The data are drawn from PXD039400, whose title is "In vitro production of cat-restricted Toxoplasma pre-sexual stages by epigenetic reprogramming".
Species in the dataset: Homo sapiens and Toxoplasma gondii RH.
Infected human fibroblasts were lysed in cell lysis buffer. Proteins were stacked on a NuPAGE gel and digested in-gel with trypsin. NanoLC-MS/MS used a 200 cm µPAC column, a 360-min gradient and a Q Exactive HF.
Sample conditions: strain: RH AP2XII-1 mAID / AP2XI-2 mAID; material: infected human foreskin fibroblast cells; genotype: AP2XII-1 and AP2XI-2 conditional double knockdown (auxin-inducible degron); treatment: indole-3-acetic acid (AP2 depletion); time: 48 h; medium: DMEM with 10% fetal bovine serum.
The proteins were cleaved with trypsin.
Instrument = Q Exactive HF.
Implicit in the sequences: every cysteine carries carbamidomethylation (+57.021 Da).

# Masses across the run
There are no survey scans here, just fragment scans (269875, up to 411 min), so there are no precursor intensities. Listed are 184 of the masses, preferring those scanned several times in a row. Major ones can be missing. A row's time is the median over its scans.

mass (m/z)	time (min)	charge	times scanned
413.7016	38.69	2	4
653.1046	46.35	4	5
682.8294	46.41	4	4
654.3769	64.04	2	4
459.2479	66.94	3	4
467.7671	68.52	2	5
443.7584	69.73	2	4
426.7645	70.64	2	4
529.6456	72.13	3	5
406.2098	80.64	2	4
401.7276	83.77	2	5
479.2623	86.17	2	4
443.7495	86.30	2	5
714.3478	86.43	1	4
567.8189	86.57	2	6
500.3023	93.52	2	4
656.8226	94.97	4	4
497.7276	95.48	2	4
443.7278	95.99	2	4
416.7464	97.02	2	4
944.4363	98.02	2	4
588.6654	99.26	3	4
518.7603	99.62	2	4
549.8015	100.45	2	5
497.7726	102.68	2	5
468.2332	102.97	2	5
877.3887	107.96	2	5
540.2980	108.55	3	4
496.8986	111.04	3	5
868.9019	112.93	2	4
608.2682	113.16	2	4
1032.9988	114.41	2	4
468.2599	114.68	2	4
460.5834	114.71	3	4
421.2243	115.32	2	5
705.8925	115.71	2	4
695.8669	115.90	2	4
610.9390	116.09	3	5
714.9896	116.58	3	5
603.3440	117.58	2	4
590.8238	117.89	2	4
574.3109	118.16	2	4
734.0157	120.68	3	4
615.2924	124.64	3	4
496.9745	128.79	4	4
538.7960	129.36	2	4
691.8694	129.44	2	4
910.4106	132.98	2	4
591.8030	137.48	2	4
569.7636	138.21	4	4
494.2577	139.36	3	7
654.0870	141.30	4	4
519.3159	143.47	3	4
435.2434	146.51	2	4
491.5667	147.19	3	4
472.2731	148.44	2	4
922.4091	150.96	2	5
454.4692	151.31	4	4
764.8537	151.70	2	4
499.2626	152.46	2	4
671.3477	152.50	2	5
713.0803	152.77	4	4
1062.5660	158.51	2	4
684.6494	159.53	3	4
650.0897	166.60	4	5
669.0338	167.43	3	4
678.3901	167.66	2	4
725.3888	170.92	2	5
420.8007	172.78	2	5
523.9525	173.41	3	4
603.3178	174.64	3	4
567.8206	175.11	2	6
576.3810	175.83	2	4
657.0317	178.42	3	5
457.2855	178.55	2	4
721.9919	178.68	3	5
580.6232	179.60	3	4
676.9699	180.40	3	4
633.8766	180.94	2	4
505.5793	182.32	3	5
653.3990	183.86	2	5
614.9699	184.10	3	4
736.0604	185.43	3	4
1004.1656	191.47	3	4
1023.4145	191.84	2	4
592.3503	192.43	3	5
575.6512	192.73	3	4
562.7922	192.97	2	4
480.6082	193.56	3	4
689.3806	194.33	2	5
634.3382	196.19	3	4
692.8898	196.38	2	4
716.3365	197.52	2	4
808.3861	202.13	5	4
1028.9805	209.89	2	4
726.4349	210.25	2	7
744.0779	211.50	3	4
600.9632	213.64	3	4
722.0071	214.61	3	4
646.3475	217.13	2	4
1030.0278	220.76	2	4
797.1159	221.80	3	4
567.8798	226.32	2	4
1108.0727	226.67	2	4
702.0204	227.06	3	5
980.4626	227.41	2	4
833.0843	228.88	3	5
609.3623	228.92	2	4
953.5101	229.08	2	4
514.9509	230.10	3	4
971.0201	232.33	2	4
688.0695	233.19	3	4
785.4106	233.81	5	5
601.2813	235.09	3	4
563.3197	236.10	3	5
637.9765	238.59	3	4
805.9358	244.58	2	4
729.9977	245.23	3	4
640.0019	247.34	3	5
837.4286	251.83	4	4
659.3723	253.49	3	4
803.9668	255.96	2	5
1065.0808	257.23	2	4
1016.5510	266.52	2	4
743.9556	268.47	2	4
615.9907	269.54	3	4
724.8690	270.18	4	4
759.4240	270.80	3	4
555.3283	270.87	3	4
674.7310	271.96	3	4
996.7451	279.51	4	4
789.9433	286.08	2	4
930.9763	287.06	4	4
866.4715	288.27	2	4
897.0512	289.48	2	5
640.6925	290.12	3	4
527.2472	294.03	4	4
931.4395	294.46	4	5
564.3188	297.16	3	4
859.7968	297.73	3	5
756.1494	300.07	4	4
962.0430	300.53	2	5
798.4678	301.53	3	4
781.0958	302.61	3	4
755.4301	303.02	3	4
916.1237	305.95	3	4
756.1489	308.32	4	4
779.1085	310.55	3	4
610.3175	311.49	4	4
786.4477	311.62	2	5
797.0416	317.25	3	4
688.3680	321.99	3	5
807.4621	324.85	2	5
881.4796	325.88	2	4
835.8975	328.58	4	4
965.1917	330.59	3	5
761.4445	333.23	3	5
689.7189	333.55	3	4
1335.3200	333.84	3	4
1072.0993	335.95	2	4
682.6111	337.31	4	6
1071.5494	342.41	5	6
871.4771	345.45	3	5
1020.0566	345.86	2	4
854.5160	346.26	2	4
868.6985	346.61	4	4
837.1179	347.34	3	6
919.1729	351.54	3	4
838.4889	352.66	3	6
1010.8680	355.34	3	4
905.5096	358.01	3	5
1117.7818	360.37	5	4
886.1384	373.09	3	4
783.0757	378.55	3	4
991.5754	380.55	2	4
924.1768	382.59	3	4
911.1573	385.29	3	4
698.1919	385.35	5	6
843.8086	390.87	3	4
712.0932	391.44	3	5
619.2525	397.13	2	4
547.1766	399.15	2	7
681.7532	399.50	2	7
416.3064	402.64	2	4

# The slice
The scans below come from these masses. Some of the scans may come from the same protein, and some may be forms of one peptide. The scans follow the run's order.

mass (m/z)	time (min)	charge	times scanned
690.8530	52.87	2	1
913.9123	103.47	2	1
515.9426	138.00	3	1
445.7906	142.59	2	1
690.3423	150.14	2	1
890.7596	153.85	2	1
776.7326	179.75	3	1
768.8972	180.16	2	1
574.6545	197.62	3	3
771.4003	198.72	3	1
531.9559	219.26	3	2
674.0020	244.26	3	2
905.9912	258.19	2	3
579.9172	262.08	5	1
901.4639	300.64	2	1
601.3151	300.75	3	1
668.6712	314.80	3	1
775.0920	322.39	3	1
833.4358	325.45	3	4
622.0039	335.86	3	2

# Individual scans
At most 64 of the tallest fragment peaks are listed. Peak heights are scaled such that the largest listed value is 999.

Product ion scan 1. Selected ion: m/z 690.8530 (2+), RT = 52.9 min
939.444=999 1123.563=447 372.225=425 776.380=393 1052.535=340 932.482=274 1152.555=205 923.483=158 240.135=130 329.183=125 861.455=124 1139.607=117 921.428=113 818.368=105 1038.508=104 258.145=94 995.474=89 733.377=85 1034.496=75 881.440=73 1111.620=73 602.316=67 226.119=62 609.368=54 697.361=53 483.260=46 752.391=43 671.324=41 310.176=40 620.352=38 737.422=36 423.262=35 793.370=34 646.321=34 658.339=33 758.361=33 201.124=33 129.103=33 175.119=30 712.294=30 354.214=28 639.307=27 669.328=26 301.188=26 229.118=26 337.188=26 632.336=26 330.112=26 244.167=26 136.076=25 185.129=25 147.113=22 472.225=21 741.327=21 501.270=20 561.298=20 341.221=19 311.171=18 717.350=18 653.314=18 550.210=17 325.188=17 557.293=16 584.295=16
Peak assignments:
147.113 y1 +K
372.225 y3 +PQ
501.270 y4 +E
602.316 y5 +T
776.380 y7 +SS
939.444 y8 +Y
1052.535 y9 +I
1123.563 y10 +A
258.145 b3 +ASV
329.183 b4 +A
129.103 y1-H2O
354.214 y3-H2O
483.260 y4-H2O
921.428 y8-H2O
240.135 b3-H2O
311.171 b4-H2O
301.188 a4
185.129 internal AI
226.119 internal PQ
136.076 imm. Y
Suggested sequence: ASVAIYSSTEPQK (99%)
Source protein: 26S proteasome non-ATPase regulatory subunit,putative (BN1205_085340, A0A0F7V7L5, Toxoplasma gondii)

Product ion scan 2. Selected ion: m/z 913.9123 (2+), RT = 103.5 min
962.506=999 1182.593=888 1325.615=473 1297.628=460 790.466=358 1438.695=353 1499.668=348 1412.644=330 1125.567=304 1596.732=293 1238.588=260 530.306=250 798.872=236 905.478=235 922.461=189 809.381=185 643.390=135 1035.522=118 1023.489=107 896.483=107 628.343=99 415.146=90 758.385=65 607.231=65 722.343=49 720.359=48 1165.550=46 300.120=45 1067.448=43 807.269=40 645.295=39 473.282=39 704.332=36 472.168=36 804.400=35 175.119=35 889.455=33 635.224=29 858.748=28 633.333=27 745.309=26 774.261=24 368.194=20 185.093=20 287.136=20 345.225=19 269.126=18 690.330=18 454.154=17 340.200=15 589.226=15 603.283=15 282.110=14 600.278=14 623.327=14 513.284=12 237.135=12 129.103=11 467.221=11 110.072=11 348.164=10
Peak assignments:
175.119 y1 +R
345.225 y3 +AV
473.282 y5 +GA
530.306 y6 +G
643.390 y7 +I
790.466 y8 +F
905.478 y9 +D
962.506 y10 +G
1125.567 y11 +Y
1182.593 y12 +G
1297.628 y13 +D
1412.644 y14 +D
1499.668 y15 +S
1596.732 y16 +P
798.872 y16^2
513.284 y6-NH3
185.093 internal PS
282.110 internal PSD-H2O
300.120 internal PSD
415.146 internal PSDD
472.168 internal PSDDG
Suggested sequence: ETPSDDGYGDFIGGAAVR (99%)
Source protein: glutaminase (BN1205_088480, B9QPK8, Toxoplasma gondii)

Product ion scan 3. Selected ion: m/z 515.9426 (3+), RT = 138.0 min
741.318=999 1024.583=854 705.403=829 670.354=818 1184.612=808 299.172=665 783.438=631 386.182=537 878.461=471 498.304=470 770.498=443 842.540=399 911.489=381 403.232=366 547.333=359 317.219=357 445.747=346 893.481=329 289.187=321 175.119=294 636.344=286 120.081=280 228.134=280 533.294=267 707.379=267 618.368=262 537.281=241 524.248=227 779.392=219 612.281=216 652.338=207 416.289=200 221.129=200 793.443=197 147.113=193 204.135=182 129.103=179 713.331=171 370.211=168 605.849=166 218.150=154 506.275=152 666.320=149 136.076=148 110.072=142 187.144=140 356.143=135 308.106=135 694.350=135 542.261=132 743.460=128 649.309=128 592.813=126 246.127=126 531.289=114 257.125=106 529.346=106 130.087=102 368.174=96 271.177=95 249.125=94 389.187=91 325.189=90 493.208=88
Peak assignments:
147.113 y1 +K
317.219 y3 +AV
533.294 y5 +TD
670.354 y6 +H
783.438 y7 +L
911.489 y8 +Q
1024.583 y9 +L
1184.612 y10 +C
592.813 y10^2
129.103 y1-H2O
130.087 y1-NH3
652.338 y6-H2O
893.481 y8-H2O
187.144 a2
110.072 imm. H
120.081 imm. F
Suggested sequence: ITFCLQLHTDAVK (99%)
Source protein: 26S proteasome non-ATPase regulatory subunit,putative (BN1205_085340, A0A0F7V7L5, Toxoplasma gondii)
Probably co-isolated: TFHPEEVSAMVLGK (3+), giving y2 204.135, b2 249.125, b3 386.182, y4 416.289, b5 612.281, y6 618.368, y7 705.403, b6 741.318

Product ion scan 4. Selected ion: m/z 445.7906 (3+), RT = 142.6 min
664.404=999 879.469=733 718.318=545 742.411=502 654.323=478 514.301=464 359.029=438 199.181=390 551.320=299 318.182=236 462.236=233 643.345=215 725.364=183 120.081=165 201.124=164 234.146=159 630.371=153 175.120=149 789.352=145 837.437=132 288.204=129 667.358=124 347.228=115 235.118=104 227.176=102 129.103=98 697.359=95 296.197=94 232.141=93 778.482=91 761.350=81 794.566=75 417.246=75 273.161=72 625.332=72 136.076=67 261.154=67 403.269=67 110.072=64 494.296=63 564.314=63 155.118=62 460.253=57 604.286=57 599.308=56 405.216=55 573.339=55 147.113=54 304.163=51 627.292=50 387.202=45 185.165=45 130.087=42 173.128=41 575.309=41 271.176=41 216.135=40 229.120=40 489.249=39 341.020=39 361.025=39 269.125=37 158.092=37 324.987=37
Peak assignments: none
Suggested sequence: unknown

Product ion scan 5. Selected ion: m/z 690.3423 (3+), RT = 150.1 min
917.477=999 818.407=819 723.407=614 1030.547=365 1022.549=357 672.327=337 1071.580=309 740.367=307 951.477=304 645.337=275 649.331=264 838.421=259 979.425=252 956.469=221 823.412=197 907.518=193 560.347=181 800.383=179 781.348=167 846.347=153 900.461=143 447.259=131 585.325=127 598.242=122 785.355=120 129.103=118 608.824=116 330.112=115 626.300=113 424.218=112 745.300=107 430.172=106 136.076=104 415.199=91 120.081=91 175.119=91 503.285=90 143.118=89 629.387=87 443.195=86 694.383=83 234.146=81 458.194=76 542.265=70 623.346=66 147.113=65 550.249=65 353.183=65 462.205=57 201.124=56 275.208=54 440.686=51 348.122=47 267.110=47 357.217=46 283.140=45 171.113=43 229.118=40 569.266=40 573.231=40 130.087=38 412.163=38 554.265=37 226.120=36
Peak assignments:
147.113 y1 +K
275.208 y2 +K
447.259 y4 +GD
560.347 y5 +I
723.407 y6 +Y
907.518 y8 +AI
1022.549 y9 +D
267.110 b2 +EH
430.172 b3 +Y
745.300 b5 +WE
846.347 b6 +T
129.103 y1-H2O
130.087 y1-NH3
412.163 b3-H2O
598.242 b4-H2O
458.194 b7-H2O^2
136.076 imm. Y
Suggested sequence: EHYWETSLDAIYIGDKK picked at isotope +1 (99%)
Source protein: Aspartic protease 3 (ASP3, Q6J6C2, Toxoplasma gondii)

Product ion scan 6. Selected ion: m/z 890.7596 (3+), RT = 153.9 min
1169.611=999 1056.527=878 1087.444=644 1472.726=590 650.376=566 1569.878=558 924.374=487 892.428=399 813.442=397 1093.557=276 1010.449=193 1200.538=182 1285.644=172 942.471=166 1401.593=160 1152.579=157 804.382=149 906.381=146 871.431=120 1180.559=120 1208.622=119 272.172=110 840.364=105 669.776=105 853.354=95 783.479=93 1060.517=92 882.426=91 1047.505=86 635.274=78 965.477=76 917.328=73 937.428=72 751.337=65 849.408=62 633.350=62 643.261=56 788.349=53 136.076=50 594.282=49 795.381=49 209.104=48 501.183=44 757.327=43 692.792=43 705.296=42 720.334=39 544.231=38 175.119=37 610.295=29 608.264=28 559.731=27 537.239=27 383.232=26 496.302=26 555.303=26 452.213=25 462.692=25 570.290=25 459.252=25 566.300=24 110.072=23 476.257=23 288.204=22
Peak assignments:
175.119 y1 +R
288.204 y2 +I
496.302 y4 +AH
650.376 y6 +PG
813.442 y7 +Y
942.471 y8 +E
1056.527 y9 +N
1169.611 y10 +L
537.239 b5
853.354 b8 +DNS
924.374 b9 +A
462.692 b9^2
1087.444 b10 +Y
544.231 b10^2
1200.538 b11 +L
751.337 b14^2 +SN[+0.9840]V
633.350 y6-NH3
1152.579 y10-NH3
906.381 b9-H2O
635.274 b12-H2O^2
692.792 b13-H2O^2
209.104 internal AH
110.072 imm. H
136.076 imm. Y
Suggested sequence: AVHNDDNSAYLSN[+0.9840]VLNEYPGAHIR (55%) / AVHNDDNSAYLSNVLNEYPGAHIR picked at isotope +1 (35%)
Source protein: Aspartic protease 3 (ASP3, Q6J6C2, Toxoplasma gondii)

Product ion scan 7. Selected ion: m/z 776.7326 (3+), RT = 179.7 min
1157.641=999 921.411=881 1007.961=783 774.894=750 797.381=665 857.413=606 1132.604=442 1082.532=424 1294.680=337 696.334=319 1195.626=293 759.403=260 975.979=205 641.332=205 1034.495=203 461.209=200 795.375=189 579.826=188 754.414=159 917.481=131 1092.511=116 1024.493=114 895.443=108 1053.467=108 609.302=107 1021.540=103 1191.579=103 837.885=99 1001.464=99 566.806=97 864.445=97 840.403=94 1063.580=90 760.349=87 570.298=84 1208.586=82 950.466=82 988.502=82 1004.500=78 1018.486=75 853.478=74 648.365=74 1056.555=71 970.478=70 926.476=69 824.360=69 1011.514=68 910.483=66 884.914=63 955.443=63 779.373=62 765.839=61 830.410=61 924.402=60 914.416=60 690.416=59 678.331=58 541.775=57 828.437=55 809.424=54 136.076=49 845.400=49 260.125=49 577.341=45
Peak assignments:
824.360 y8
921.411 y9 +P
461.209 y9^2
1034.495 y10 +I
1011.514 b9
1082.532 b10 +A
541.775 b10^2
1195.626 b11 +L
1294.680 b12 +V
857.413 y9-CH4SO
950.466 y18-NH3^2
260.125 internal STA
Suggested sequence: KPADLEEIDALVIPGGESTAM[+15.9949]R (90%)
Source protein: glutaminase (BN1205_088480, B9QPK8, Toxoplasma gondii)

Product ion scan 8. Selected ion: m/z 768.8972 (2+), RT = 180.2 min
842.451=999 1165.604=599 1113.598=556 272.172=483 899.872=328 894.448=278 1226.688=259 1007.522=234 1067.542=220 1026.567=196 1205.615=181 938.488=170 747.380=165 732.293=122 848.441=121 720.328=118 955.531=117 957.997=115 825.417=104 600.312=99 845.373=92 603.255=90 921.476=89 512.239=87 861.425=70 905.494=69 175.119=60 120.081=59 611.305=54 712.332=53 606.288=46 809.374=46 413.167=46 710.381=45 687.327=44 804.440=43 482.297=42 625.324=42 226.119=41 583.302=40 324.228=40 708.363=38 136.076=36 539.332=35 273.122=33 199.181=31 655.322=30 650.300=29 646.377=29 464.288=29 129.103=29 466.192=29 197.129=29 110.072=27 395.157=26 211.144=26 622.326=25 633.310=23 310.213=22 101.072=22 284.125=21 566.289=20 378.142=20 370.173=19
Peak assignments:
175.119 y1 +R
272.172 y2 +P
600.312 y6
747.380 y7 +F
894.448 y8 +F
1165.604 y11 +SAL
583.302 y11^2
273.122 b3 +GSQ
370.173 y3-NH3
101.072 imm. Q
120.081 imm. F
Suggested sequence: GSQVSALFFGGVDPR (99%)
Source protein: Aspartic protease 3 (ASP3, Q6J6C2, Toxoplasma gondii)

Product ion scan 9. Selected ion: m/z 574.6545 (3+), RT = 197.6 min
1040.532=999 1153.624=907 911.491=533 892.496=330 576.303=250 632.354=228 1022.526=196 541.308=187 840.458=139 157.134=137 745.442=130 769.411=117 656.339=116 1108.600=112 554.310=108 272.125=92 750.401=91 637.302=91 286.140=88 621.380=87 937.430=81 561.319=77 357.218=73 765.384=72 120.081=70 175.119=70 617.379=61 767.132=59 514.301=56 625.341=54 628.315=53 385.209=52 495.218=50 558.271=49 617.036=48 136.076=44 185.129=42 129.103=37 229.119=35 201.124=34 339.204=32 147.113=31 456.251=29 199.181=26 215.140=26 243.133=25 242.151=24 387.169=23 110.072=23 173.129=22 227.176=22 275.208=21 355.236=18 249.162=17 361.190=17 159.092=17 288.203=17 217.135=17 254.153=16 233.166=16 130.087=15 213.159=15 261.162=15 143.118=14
Peak assignments:
147.113 y1 +K
275.208 y2 +K
541.308 y4 +HE
656.339 y5 +D
769.411 y6 +I
385.209 y6^2
840.458 y7 +A
911.491 y8 +A
456.251 y8^2
1040.532 y9 +E
1153.624 y10 +I
185.129 b2 +AI
129.103 y1-H2O
130.087 y1-NH3
1022.526 y9-H2O
157.134 a2
199.181 internal IL-CO
201.124 internal LD-CO
213.159 internal VI
215.140 internal IE-CO
227.176 internal IL
229.119 internal LD
243.133 internal IE
272.125 internal DGV
286.140 internal LDG
495.218 internal IDHE
110.072 imm. H
Suggested sequence: AILDGVIEAAIDHEKK (99%)
Source protein: 26S proteasome non-ATPase regulatory subunit,putative (BN1205_085340, A0A0F7V7L5, Toxoplasma gondii)

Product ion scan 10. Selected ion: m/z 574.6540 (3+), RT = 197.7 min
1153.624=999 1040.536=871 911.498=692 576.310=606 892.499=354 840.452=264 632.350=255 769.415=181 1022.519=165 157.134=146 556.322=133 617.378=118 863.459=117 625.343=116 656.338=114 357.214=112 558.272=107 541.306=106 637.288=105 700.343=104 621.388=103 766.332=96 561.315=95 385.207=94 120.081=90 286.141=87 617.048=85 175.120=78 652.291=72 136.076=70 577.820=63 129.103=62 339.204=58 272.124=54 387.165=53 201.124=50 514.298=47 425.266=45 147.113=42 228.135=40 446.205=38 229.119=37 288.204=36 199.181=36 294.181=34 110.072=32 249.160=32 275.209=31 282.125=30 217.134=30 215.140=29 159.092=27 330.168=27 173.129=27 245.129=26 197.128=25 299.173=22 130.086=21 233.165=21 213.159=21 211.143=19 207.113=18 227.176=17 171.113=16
Same precursor as scan 9 and at about the same time. The peaks in common include that scan's y4, y5, y6, y6^2, y7, y8, y9 and y10.
Peak assignments:
147.113 y1 +K
275.209 y2 +K
541.306 y4 +HE
656.338 y5 +D
769.415 y6 +I
385.207 y6^2
840.452 y7 +A
911.498 y8 +A
1040.536 y9 +E
1153.624 y10 +I
129.103 y1-H2O
130.086 y1-NH3
1022.519 y9-H2O
157.134 a2
199.181 internal IL-CO
201.124 internal LD-CO
213.159 internal VI
227.176 internal IL
229.119 internal LD
272.124 internal DGV
286.141 internal LDG
110.072 imm. H
Suggested sequence: AILDGVIEAAIDHEKK (99%)
Source protein: 26S proteasome non-ATPase regulatory subunit,putative (BN1205_085340, A0A0F7V7L5, Toxoplasma gondii)

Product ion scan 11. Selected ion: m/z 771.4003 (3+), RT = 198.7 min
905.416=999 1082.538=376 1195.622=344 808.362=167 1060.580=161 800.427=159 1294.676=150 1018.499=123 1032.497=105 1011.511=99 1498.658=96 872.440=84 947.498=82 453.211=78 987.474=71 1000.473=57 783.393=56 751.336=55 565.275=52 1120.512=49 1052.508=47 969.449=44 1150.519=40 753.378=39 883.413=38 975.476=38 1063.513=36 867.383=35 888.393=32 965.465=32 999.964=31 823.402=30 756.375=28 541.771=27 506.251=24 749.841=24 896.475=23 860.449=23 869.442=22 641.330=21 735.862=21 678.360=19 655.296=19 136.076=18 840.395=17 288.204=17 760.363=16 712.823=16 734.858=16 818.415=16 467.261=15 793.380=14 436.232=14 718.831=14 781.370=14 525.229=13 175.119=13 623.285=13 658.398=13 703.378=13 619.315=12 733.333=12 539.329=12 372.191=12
Relative to scan 7, this peptide measures about 16.00 Da lighter. The peaks in common include scan 7's b9, b10, b10^2, b11 and b12. Shifted by that mass, divided by the ion's charge: that scan's y8 to 808.362, y9 to 905.416, y9^2 to 453.211, y10 to 1018.499.
Peak assignments:
175.119 y1 +R
565.275 y5
751.336 y7 +GE
808.362 y8 +G
905.416 y9 +P
453.211 y9^2
1018.499 y10 +I
783.393 b7
896.475 b8 +I
1011.511 b9 +D
506.251 b9^2
1082.538 b10 +A
541.771 b10^2
1195.622 b11 +L
1294.676 b12 +V
733.333 y7-H2O
888.393 y9-NH3
1000.473 y10-H2O
655.296 internal PADLEE
Suggested sequence: KPADLEEIDALVIPGGESTAMR (99%)
Source protein: glutaminase (BN1205_088480, B9QPK8, Toxoplasma gondii)

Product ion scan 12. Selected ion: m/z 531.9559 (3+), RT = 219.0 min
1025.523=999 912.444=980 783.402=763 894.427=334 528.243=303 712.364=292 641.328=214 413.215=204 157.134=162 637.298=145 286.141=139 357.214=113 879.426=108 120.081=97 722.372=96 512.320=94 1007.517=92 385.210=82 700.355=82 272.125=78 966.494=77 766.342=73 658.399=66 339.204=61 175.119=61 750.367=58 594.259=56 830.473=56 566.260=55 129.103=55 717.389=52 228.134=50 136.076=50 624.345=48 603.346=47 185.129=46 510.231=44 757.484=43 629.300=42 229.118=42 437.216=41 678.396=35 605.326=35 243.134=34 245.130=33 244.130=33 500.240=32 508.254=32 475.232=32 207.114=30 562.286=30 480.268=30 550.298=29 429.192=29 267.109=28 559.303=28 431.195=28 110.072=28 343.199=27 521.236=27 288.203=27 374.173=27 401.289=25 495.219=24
Relative to scan 10, the neutral mass is about 128.09 Da lighter. Shifted by that mass: that scan's y4 to 413.215 (y3 here), y5 to 528.243 (y4 here), y6 to 641.328 (y5 here), y7 to 712.364 (y6 here), y8 to 783.402 (y7 here).
Peak assignments:
413.215 y3 +HEK
207.114 y3^2
528.243 y4 +D
641.328 y5 +I
712.364 y6 +A
783.402 y7 +A
912.444 y8 +E
1025.523 y9 +I
185.129 b2 +AI
129.103 y1-H2O
510.231 y4-H2O
894.427 y8-H2O
1007.517 y9-H2O
157.134 a2
229.118 internal LD
243.134 internal IE
267.109 internal HE
272.125 internal DGV
286.141 internal LDG
385.210 internal LDGV
437.216 internal AIDH
495.219 internal IDHE
110.072 imm. H
Suggested sequence: AILDGVIEAAIDHEK (99%)
Source protein: 26S proteasome non-ATPase regulatory subunit,putative (BN1205_085340, A0A0F7V7L5, Toxoplasma gondii)

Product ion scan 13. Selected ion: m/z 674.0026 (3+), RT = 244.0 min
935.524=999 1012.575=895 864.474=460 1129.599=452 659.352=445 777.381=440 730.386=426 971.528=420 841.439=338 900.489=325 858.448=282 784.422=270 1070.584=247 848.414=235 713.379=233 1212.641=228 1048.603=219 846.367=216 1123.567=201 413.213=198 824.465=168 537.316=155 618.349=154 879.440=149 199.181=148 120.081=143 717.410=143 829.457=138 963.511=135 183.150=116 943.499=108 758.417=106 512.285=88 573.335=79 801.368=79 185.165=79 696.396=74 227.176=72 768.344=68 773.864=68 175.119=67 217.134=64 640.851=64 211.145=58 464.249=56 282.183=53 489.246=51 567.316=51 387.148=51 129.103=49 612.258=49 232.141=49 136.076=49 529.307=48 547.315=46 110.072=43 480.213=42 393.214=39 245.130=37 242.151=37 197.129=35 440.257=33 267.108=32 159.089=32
Peak assignments:
413.213 y3 +HEK
512.285 y4 +V
659.352 y5 +F
730.386 y6 +A
858.448 y7 +Q
971.528 y8 +L
1129.599 y10 +SA
227.176 b2 +II
129.103 y1-H2O
1212.641 y11-CH4SO
199.181 a2
242.151 internal IAG
387.148 internal AGEE
110.072 imm. H
120.081 imm. F
Suggested sequence: IIAGEEMM[+15.9949]SALQAFVHEK (60%) / IIAGEEM[+15.9949]MSALQAFVHEK (30%)
Source protein: glutaminase (BN1205_088480, B9QPK8, Toxoplasma gondii)
Probably co-isolated: EAPIAFVAELASK (2+), giving y6 618.349, y7 717.410, y9 935.524, y10 1048.603

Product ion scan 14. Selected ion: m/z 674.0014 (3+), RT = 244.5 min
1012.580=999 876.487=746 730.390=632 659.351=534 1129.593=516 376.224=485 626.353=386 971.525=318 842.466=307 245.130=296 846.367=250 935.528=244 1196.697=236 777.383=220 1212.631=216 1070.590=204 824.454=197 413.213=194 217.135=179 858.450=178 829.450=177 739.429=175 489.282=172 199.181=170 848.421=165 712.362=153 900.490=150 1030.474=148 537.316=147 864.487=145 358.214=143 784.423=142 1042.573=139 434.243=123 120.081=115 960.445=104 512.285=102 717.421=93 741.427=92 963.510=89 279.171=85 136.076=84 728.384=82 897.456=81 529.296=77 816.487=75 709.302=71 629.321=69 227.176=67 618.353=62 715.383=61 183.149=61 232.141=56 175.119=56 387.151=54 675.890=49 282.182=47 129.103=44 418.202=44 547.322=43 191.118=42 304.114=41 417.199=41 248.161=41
Peak assignments:
413.213 y3 +HEK
512.285 y4 +V
659.351 y5 +F
730.390 y6 +A
858.450 y7 +Q
971.525 y8 +L
1042.573 y9 +A
1129.593 y10 +S
227.176 b2 +II
129.103 y1-H2O
1212.631 y11-CH4SO
199.181 a2
387.151 internal AGEE
120.081 imm. F
Suggested sequence: IIAGEEMM[+15.9949]SALQAFVHEK (50%) / IIAGEEM[+15.9949]MSALQAFVHEK (45%)
Source protein: glutaminase (BN1205_088480, B9QPK8, Toxoplasma gondii)

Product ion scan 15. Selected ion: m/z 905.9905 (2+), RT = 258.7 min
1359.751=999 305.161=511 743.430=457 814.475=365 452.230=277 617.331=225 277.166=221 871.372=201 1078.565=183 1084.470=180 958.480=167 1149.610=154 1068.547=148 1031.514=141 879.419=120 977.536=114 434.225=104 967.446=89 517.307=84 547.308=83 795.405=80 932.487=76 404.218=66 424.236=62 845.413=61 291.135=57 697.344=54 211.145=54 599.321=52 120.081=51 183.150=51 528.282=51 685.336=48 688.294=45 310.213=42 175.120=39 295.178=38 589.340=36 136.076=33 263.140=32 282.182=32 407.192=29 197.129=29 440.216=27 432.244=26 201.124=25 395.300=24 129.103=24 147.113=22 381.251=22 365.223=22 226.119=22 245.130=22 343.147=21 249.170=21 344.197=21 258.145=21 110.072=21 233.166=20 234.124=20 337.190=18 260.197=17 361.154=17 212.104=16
Peak assignments: none
Suggested sequence: no reliable match

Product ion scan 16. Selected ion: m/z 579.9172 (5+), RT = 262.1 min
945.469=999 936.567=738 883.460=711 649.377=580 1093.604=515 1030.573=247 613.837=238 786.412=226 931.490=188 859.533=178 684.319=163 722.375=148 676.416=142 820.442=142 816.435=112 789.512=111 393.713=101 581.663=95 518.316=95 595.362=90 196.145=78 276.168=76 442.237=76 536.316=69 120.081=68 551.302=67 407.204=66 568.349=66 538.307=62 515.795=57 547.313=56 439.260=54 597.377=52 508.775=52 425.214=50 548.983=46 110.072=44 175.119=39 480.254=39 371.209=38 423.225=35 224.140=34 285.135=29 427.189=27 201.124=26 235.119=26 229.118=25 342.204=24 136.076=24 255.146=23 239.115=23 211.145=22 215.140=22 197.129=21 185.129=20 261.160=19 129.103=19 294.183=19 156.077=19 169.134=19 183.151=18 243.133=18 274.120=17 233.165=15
Peak assignments:
175.119 y1 +R
276.168 y2 +T
945.469 y8
722.375 y12^2
239.115 b2 +HT
425.214 b4 +SV
538.307 b5 +I
480.254 b10^2
508.775 b11^2 +G
613.837 b13^2 +PL
407.204 b4-H2O
110.072 imm. H
120.081 imm. F
Suggested sequence: HTSVIAAAAHGPLLLTIFHPELTNDTR (90%)
Source protein: glutaminase (BN1205_088480, B9QPK8, Toxoplasma gondii)

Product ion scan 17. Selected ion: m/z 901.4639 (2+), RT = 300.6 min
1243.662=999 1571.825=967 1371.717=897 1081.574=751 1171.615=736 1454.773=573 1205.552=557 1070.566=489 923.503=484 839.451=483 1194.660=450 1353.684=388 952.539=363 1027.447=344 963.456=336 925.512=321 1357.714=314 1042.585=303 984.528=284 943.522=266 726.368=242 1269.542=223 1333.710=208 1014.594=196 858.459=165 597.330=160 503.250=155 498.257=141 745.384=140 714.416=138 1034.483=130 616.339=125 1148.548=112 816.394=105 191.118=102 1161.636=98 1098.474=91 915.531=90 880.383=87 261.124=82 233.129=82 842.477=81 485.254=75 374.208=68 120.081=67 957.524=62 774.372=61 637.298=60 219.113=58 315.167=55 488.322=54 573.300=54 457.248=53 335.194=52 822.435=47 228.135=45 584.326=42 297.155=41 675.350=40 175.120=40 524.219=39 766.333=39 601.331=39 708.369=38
Peak assignments:
335.194 y3 +STK
498.257 y4 +Y
597.330 y5 +V
726.368 y6 +E
839.451 y7 +L
952.539 y8 +I
1081.574 y9 +E
1194.660 y10 +L
1357.714 y11 +Y
1454.773 y12 +P
219.113 b2 +AF
708.369 y6-H2O
822.435 y7-NH3
191.118 a2
374.208 internal PYL
503.250 internal EPYL
616.339 internal PYLEI
120.081 imm. F
Suggested sequence: AFEPYLEILEVYSTK (90%)
Source protein: Sphingosine-1-phosphate lyase 1 (SGPL1, O95470, Homo sapiens)
Probably co-isolated: TRLETLQTVFSGVGNAFNELM[+15.9949]SDR (3+), giving y1 175.120, b5 601.331, y5 637.298, b6 714.416, b7 842.477, y7 880.383, b8 943.522, y8 1027.447, b9 1042.585, b12 1333.710

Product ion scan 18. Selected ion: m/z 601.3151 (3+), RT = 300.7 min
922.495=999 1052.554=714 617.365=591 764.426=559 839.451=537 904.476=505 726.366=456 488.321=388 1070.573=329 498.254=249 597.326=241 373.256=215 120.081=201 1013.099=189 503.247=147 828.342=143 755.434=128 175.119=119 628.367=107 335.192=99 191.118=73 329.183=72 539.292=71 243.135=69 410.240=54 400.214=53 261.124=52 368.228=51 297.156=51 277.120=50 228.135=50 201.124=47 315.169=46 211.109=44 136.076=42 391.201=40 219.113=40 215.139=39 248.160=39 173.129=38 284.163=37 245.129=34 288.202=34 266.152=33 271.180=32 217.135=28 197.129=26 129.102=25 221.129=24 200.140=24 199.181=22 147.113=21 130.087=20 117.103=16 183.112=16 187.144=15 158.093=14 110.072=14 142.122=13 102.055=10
The same neutral mass as scan 17, in a different charge state and at about the same time. The peaks in common include that scan's b2, y3, y4, y5, y6 and y7.
Peak assignments:
147.113 y1 +K
248.160 y2 +T
335.192 y3 +S
498.254 y4 +Y
597.326 y5 +V
726.366 y6 +E
839.451 y7 +L
219.113 b2 +AF
129.102 y1-H2O
130.087 y1-NH3
191.118 a2
503.247 internal EPYL
102.055 imm. E
120.081 imm. F
136.076 imm. Y
Suggested sequence: AFEPYLEILEVYSTK (99%)
Source protein: Sphingosine-1-phosphate lyase 1 (SGPL1, O95470, Homo sapiens)

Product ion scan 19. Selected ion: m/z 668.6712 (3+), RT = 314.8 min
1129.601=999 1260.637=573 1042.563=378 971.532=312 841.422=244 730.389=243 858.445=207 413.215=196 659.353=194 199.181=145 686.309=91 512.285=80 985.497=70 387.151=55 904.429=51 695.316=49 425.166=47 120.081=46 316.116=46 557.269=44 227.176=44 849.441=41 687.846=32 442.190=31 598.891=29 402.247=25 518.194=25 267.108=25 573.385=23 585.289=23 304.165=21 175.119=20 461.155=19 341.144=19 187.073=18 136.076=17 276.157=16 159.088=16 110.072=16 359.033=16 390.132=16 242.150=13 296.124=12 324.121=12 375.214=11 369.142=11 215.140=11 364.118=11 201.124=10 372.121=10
Peak assignments:
276.157 y2 +EK
413.215 y3 +H
512.285 y4 +V
659.353 y5 +F
730.389 y6 +A
858.445 y7 +Q
971.532 y8 +L
1042.563 y9 +A
1129.601 y10 +S
1260.637 y11 +M
227.176 b2 +II
841.422 y7-NH3
199.181 a2
187.073 internal GE
242.150 internal LQ
267.108 internal HE
316.116 internal GEE
372.121 internal EEM-H2O
387.151 internal AGEE
390.132 internal EEM
110.072 imm. H
120.081 imm. F
Suggested sequence: IIAGEEMMSALQAFVHEK (99%)
Source protein: glutaminase (BN1205_088480, B9QPK8, Toxoplasma gondii)

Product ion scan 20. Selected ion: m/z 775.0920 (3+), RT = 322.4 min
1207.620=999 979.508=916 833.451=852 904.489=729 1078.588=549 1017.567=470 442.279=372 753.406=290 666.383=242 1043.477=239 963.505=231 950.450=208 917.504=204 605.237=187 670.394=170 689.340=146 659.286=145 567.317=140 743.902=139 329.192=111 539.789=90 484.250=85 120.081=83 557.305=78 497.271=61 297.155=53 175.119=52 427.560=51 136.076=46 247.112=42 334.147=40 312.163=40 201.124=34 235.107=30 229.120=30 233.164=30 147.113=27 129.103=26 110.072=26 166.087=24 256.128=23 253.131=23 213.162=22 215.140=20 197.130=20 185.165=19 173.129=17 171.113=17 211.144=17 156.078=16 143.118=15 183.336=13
Peak assignments:
175.119 y1 +R
329.192 y3 +PG
442.279 y4 +L
557.305 y5 +D
670.394 y6 +I
833.451 y7 +Y
904.489 y8 +A
1017.567 y9 +L
567.317 b6
666.383 b7 +V
753.406 b8 +S
979.508 b10 +PE
1078.588 b11 +V
1207.620 b12 +E
312.163 y3-NH3
185.165 internal IV-CO
201.124 internal EV-CO
211.144 internal LP
213.162 internal IV
229.120 internal EV
235.107 internal AY
136.076 imm. Y
Suggested sequence: APAIVDVSPEVEVLAYIDLPGR (98%)
Source protein: glutaminase (BN1205_088480, B9QPK8, Toxoplasma gondii)

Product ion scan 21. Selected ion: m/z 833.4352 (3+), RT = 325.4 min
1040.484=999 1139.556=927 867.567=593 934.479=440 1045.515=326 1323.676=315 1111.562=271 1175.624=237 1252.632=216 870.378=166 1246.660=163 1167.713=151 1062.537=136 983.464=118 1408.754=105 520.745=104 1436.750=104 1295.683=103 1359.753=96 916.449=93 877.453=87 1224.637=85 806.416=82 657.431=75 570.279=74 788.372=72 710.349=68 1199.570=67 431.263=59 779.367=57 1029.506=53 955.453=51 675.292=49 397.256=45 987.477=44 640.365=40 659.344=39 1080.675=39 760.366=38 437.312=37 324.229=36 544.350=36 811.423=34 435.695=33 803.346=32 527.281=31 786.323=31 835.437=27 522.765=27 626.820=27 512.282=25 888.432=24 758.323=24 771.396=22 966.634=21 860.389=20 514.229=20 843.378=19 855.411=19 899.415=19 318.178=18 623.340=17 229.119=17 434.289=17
Peak assignments:
397.256 y3 +HIK
512.282 y4 +D
659.344 y5 +F
806.416 y6 +F
877.453 y7 +A
934.479 y8 +G
1062.537 y9 +Q
1175.624 y10 +L
1246.660 y11 +A
1359.753 y12 +L
514.229 b4
710.349 b6 +PV
870.378 b7 +C
435.695 b7^2
983.464 b8 +L
1040.484 b9 +G
520.745 b9^2
1139.556 b10 +V
570.279 b10^2
1252.632 b11 +L
626.820 b11^2
1323.676 b12 +A
1436.750 b13 +L
811.423 b15^2 +QG
1045.515 y9-NH3
522.765 y9-H2O^2
1111.562 a10
1224.637 a11
1295.683 a12
Suggested sequence: [+42.0106]-GEERPVCLGVLALQGAFFDHIK (99%)
Source protein: glutaminase (BN1205_088480, B9QPK8, Toxoplasma gondii)
Probably co-isolated: VELNALMTDETISNVPILILGNK (3+), giving b2 229.119, y3 318.178, y4 431.263, b5 527.281, b6 640.365, y6 657.431, y8 867.567, y9 966.634, b9 987.477, y10 1080.675, y11 1167.713

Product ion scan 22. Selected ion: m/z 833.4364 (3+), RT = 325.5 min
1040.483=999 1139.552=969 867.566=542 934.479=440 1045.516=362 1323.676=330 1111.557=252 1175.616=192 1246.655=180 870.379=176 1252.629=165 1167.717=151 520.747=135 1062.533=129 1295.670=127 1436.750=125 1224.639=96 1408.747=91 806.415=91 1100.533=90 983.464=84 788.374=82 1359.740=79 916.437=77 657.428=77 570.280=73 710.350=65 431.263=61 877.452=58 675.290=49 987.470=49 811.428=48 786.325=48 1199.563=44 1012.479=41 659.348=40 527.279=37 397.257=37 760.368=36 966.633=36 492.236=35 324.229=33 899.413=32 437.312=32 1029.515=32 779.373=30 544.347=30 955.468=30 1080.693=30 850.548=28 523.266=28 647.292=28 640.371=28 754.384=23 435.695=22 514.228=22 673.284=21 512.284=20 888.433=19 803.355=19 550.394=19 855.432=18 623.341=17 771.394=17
The same precursor as scan 21 and at about the same time. Recurring here: that scan's y5, y6, y7, y8, y9, y10, y11 and y12.
Peak assignments:
397.257 y3 +HIK
512.284 y4 +D
659.348 y5 +F
806.415 y6 +F
877.452 y7 +A
934.479 y8 +G
1062.533 y9 +Q
1175.616 y10 +L
1246.655 y11 +A
1359.740 y12 +L
514.228 b4
710.350 b6 +PV
870.379 b7 +C
435.695 b7^2
983.464 b8 +L
492.236 b8^2
1040.483 b9 +G
520.747 b9^2
1139.552 b10 +V
570.280 b10^2
1252.629 b11 +L
1323.676 b12 +A
1436.750 b13 +L
811.428 b15^2 +QG
1045.516 y9-NH3
523.266 y9-NH3^2
1111.557 b20-NH3^2
955.468 a8
1224.639 a11
Suggested sequence: [+42.0106]-GEERPVCLGVLALQGAFFDHIK (99%)
Source protein: glutaminase (BN1205_088480, B9QPK8, Toxoplasma gondii)
Probably co-isolated: VELNALMTDETISNVPILILGNK (3+), giving y4 431.263, b5 527.279, y5 544.347, b6 640.371, y6 657.428, y8 867.566, y9 966.633, y11 1167.717

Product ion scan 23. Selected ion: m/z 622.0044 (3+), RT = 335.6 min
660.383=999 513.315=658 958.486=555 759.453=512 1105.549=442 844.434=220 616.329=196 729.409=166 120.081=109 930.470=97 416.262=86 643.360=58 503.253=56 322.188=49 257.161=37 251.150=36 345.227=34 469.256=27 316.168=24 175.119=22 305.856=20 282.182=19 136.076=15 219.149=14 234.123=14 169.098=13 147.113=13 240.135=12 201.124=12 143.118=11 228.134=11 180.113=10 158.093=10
Peak assignments:
175.119 y1 +R
345.227 y3 +LG
416.262 y4 +A
513.315 y5 +P
257.161 y5^2
660.383 y6 +F
759.453 y7 +V
251.150 b2 +LH
322.188 b3 +A
469.256 b4 +F
616.329 b5 +F
729.409 b6 +L
844.434 b7 +D
958.486 b8 +N
1105.549 b9 +F
158.093 y1-NH3
643.360 y6-NH3
169.098 internal PA
282.182 internal PAL
316.168 internal FPA
120.081 imm. F
Suggested sequence: LHAFFLDNFVFPALGR (99%)
Source protein: glutaminase (BN1205_088480, B9QPK8, Toxoplasma gondii)

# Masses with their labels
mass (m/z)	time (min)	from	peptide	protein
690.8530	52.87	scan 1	ASVAIYSSTEPQK	26S proteasome non-ATPase regulatory subunit,putative (A0A0F7V7L5)
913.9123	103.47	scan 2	ETPSDDGYGDFIGGAAVR	glutaminase (B9QPK8)
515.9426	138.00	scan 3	ITFCLQLHTDAVK	26S proteasome non-ATPase regulatory subunit,putative (A0A0F7V7L5)
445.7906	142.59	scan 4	unlabelled	-
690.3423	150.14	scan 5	EHYWETSLDAIYIGDKK picked at isotope +1	ASP3
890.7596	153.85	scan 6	AVHNDDNSAYLSN[+0.9840]VLNEYPGAHIR (uncertain)	ASP3
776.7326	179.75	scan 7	KPADLEEIDALVIPGGESTAM[+15.9949]R	glutaminase (B9QPK8)
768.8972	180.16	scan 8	GSQVSALFFGGVDPR	ASP3
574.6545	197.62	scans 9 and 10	AILDGVIEAAIDHEKK	26S proteasome non-ATPase regulatory subunit,putative (A0A0F7V7L5)
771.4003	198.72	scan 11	KPADLEEIDALVIPGGESTAMR	glutaminase (B9QPK8)
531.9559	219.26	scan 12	AILDGVIEAAIDHEK	26S proteasome non-ATPase regulatory subunit,putative (A0A0F7V7L5)
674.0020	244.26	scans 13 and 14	IIAGEEMM[+15.9949]SALQAFVHEK (site uncertain)	glutaminase (B9QPK8)
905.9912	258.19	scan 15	unlabelled	-
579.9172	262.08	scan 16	HTSVIAAAAHGPLLLTIFHPELTNDTR	glutaminase (B9QPK8)
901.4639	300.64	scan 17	AFEPYLEILEVYSTK	SGPL1
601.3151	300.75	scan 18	AFEPYLEILEVYSTK	SGPL1
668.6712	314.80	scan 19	IIAGEEMMSALQAFVHEK	glutaminase (B9QPK8)
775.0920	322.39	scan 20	APAIVDVSPEVEVLAYIDLPGR	glutaminase (B9QPK8)
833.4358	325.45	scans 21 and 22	[+42.0106]-GEERPVCLGVLALQGAFFDHIK	glutaminase (B9QPK8)
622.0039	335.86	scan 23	LHAFFLDNFVFPALGR	glutaminase (B9QPK8)

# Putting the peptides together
- Scans 1, 3, 9, 10 and 12: 4 peptides of 26S proteasome non-ATPase regulatory subunit,putative (BN1205_085340, A0A0F7V7L5, Toxoplasma gondii). These scans cover residues 970-985, 991-1003 and 1009-1021 of its 1066 residues.
- Scans 2, 7, 11, 13, 14, 16, 19, 20, 21, 22 and 23: 7 peptides of glutaminase (BN1205_088480, B9QPK8, Toxoplasma gondii). These scans cover residues 2-23, 41-80, 114-131 and 168-232 of its 284 residues.
- Scans 5, 6 and 8: 3 peptides of Aspartic protease 3 (ASP3, Q6J6C2, Toxoplasma gondii). These scans cover residues 432-446, 460-476 and 602-625 of its 643 residues.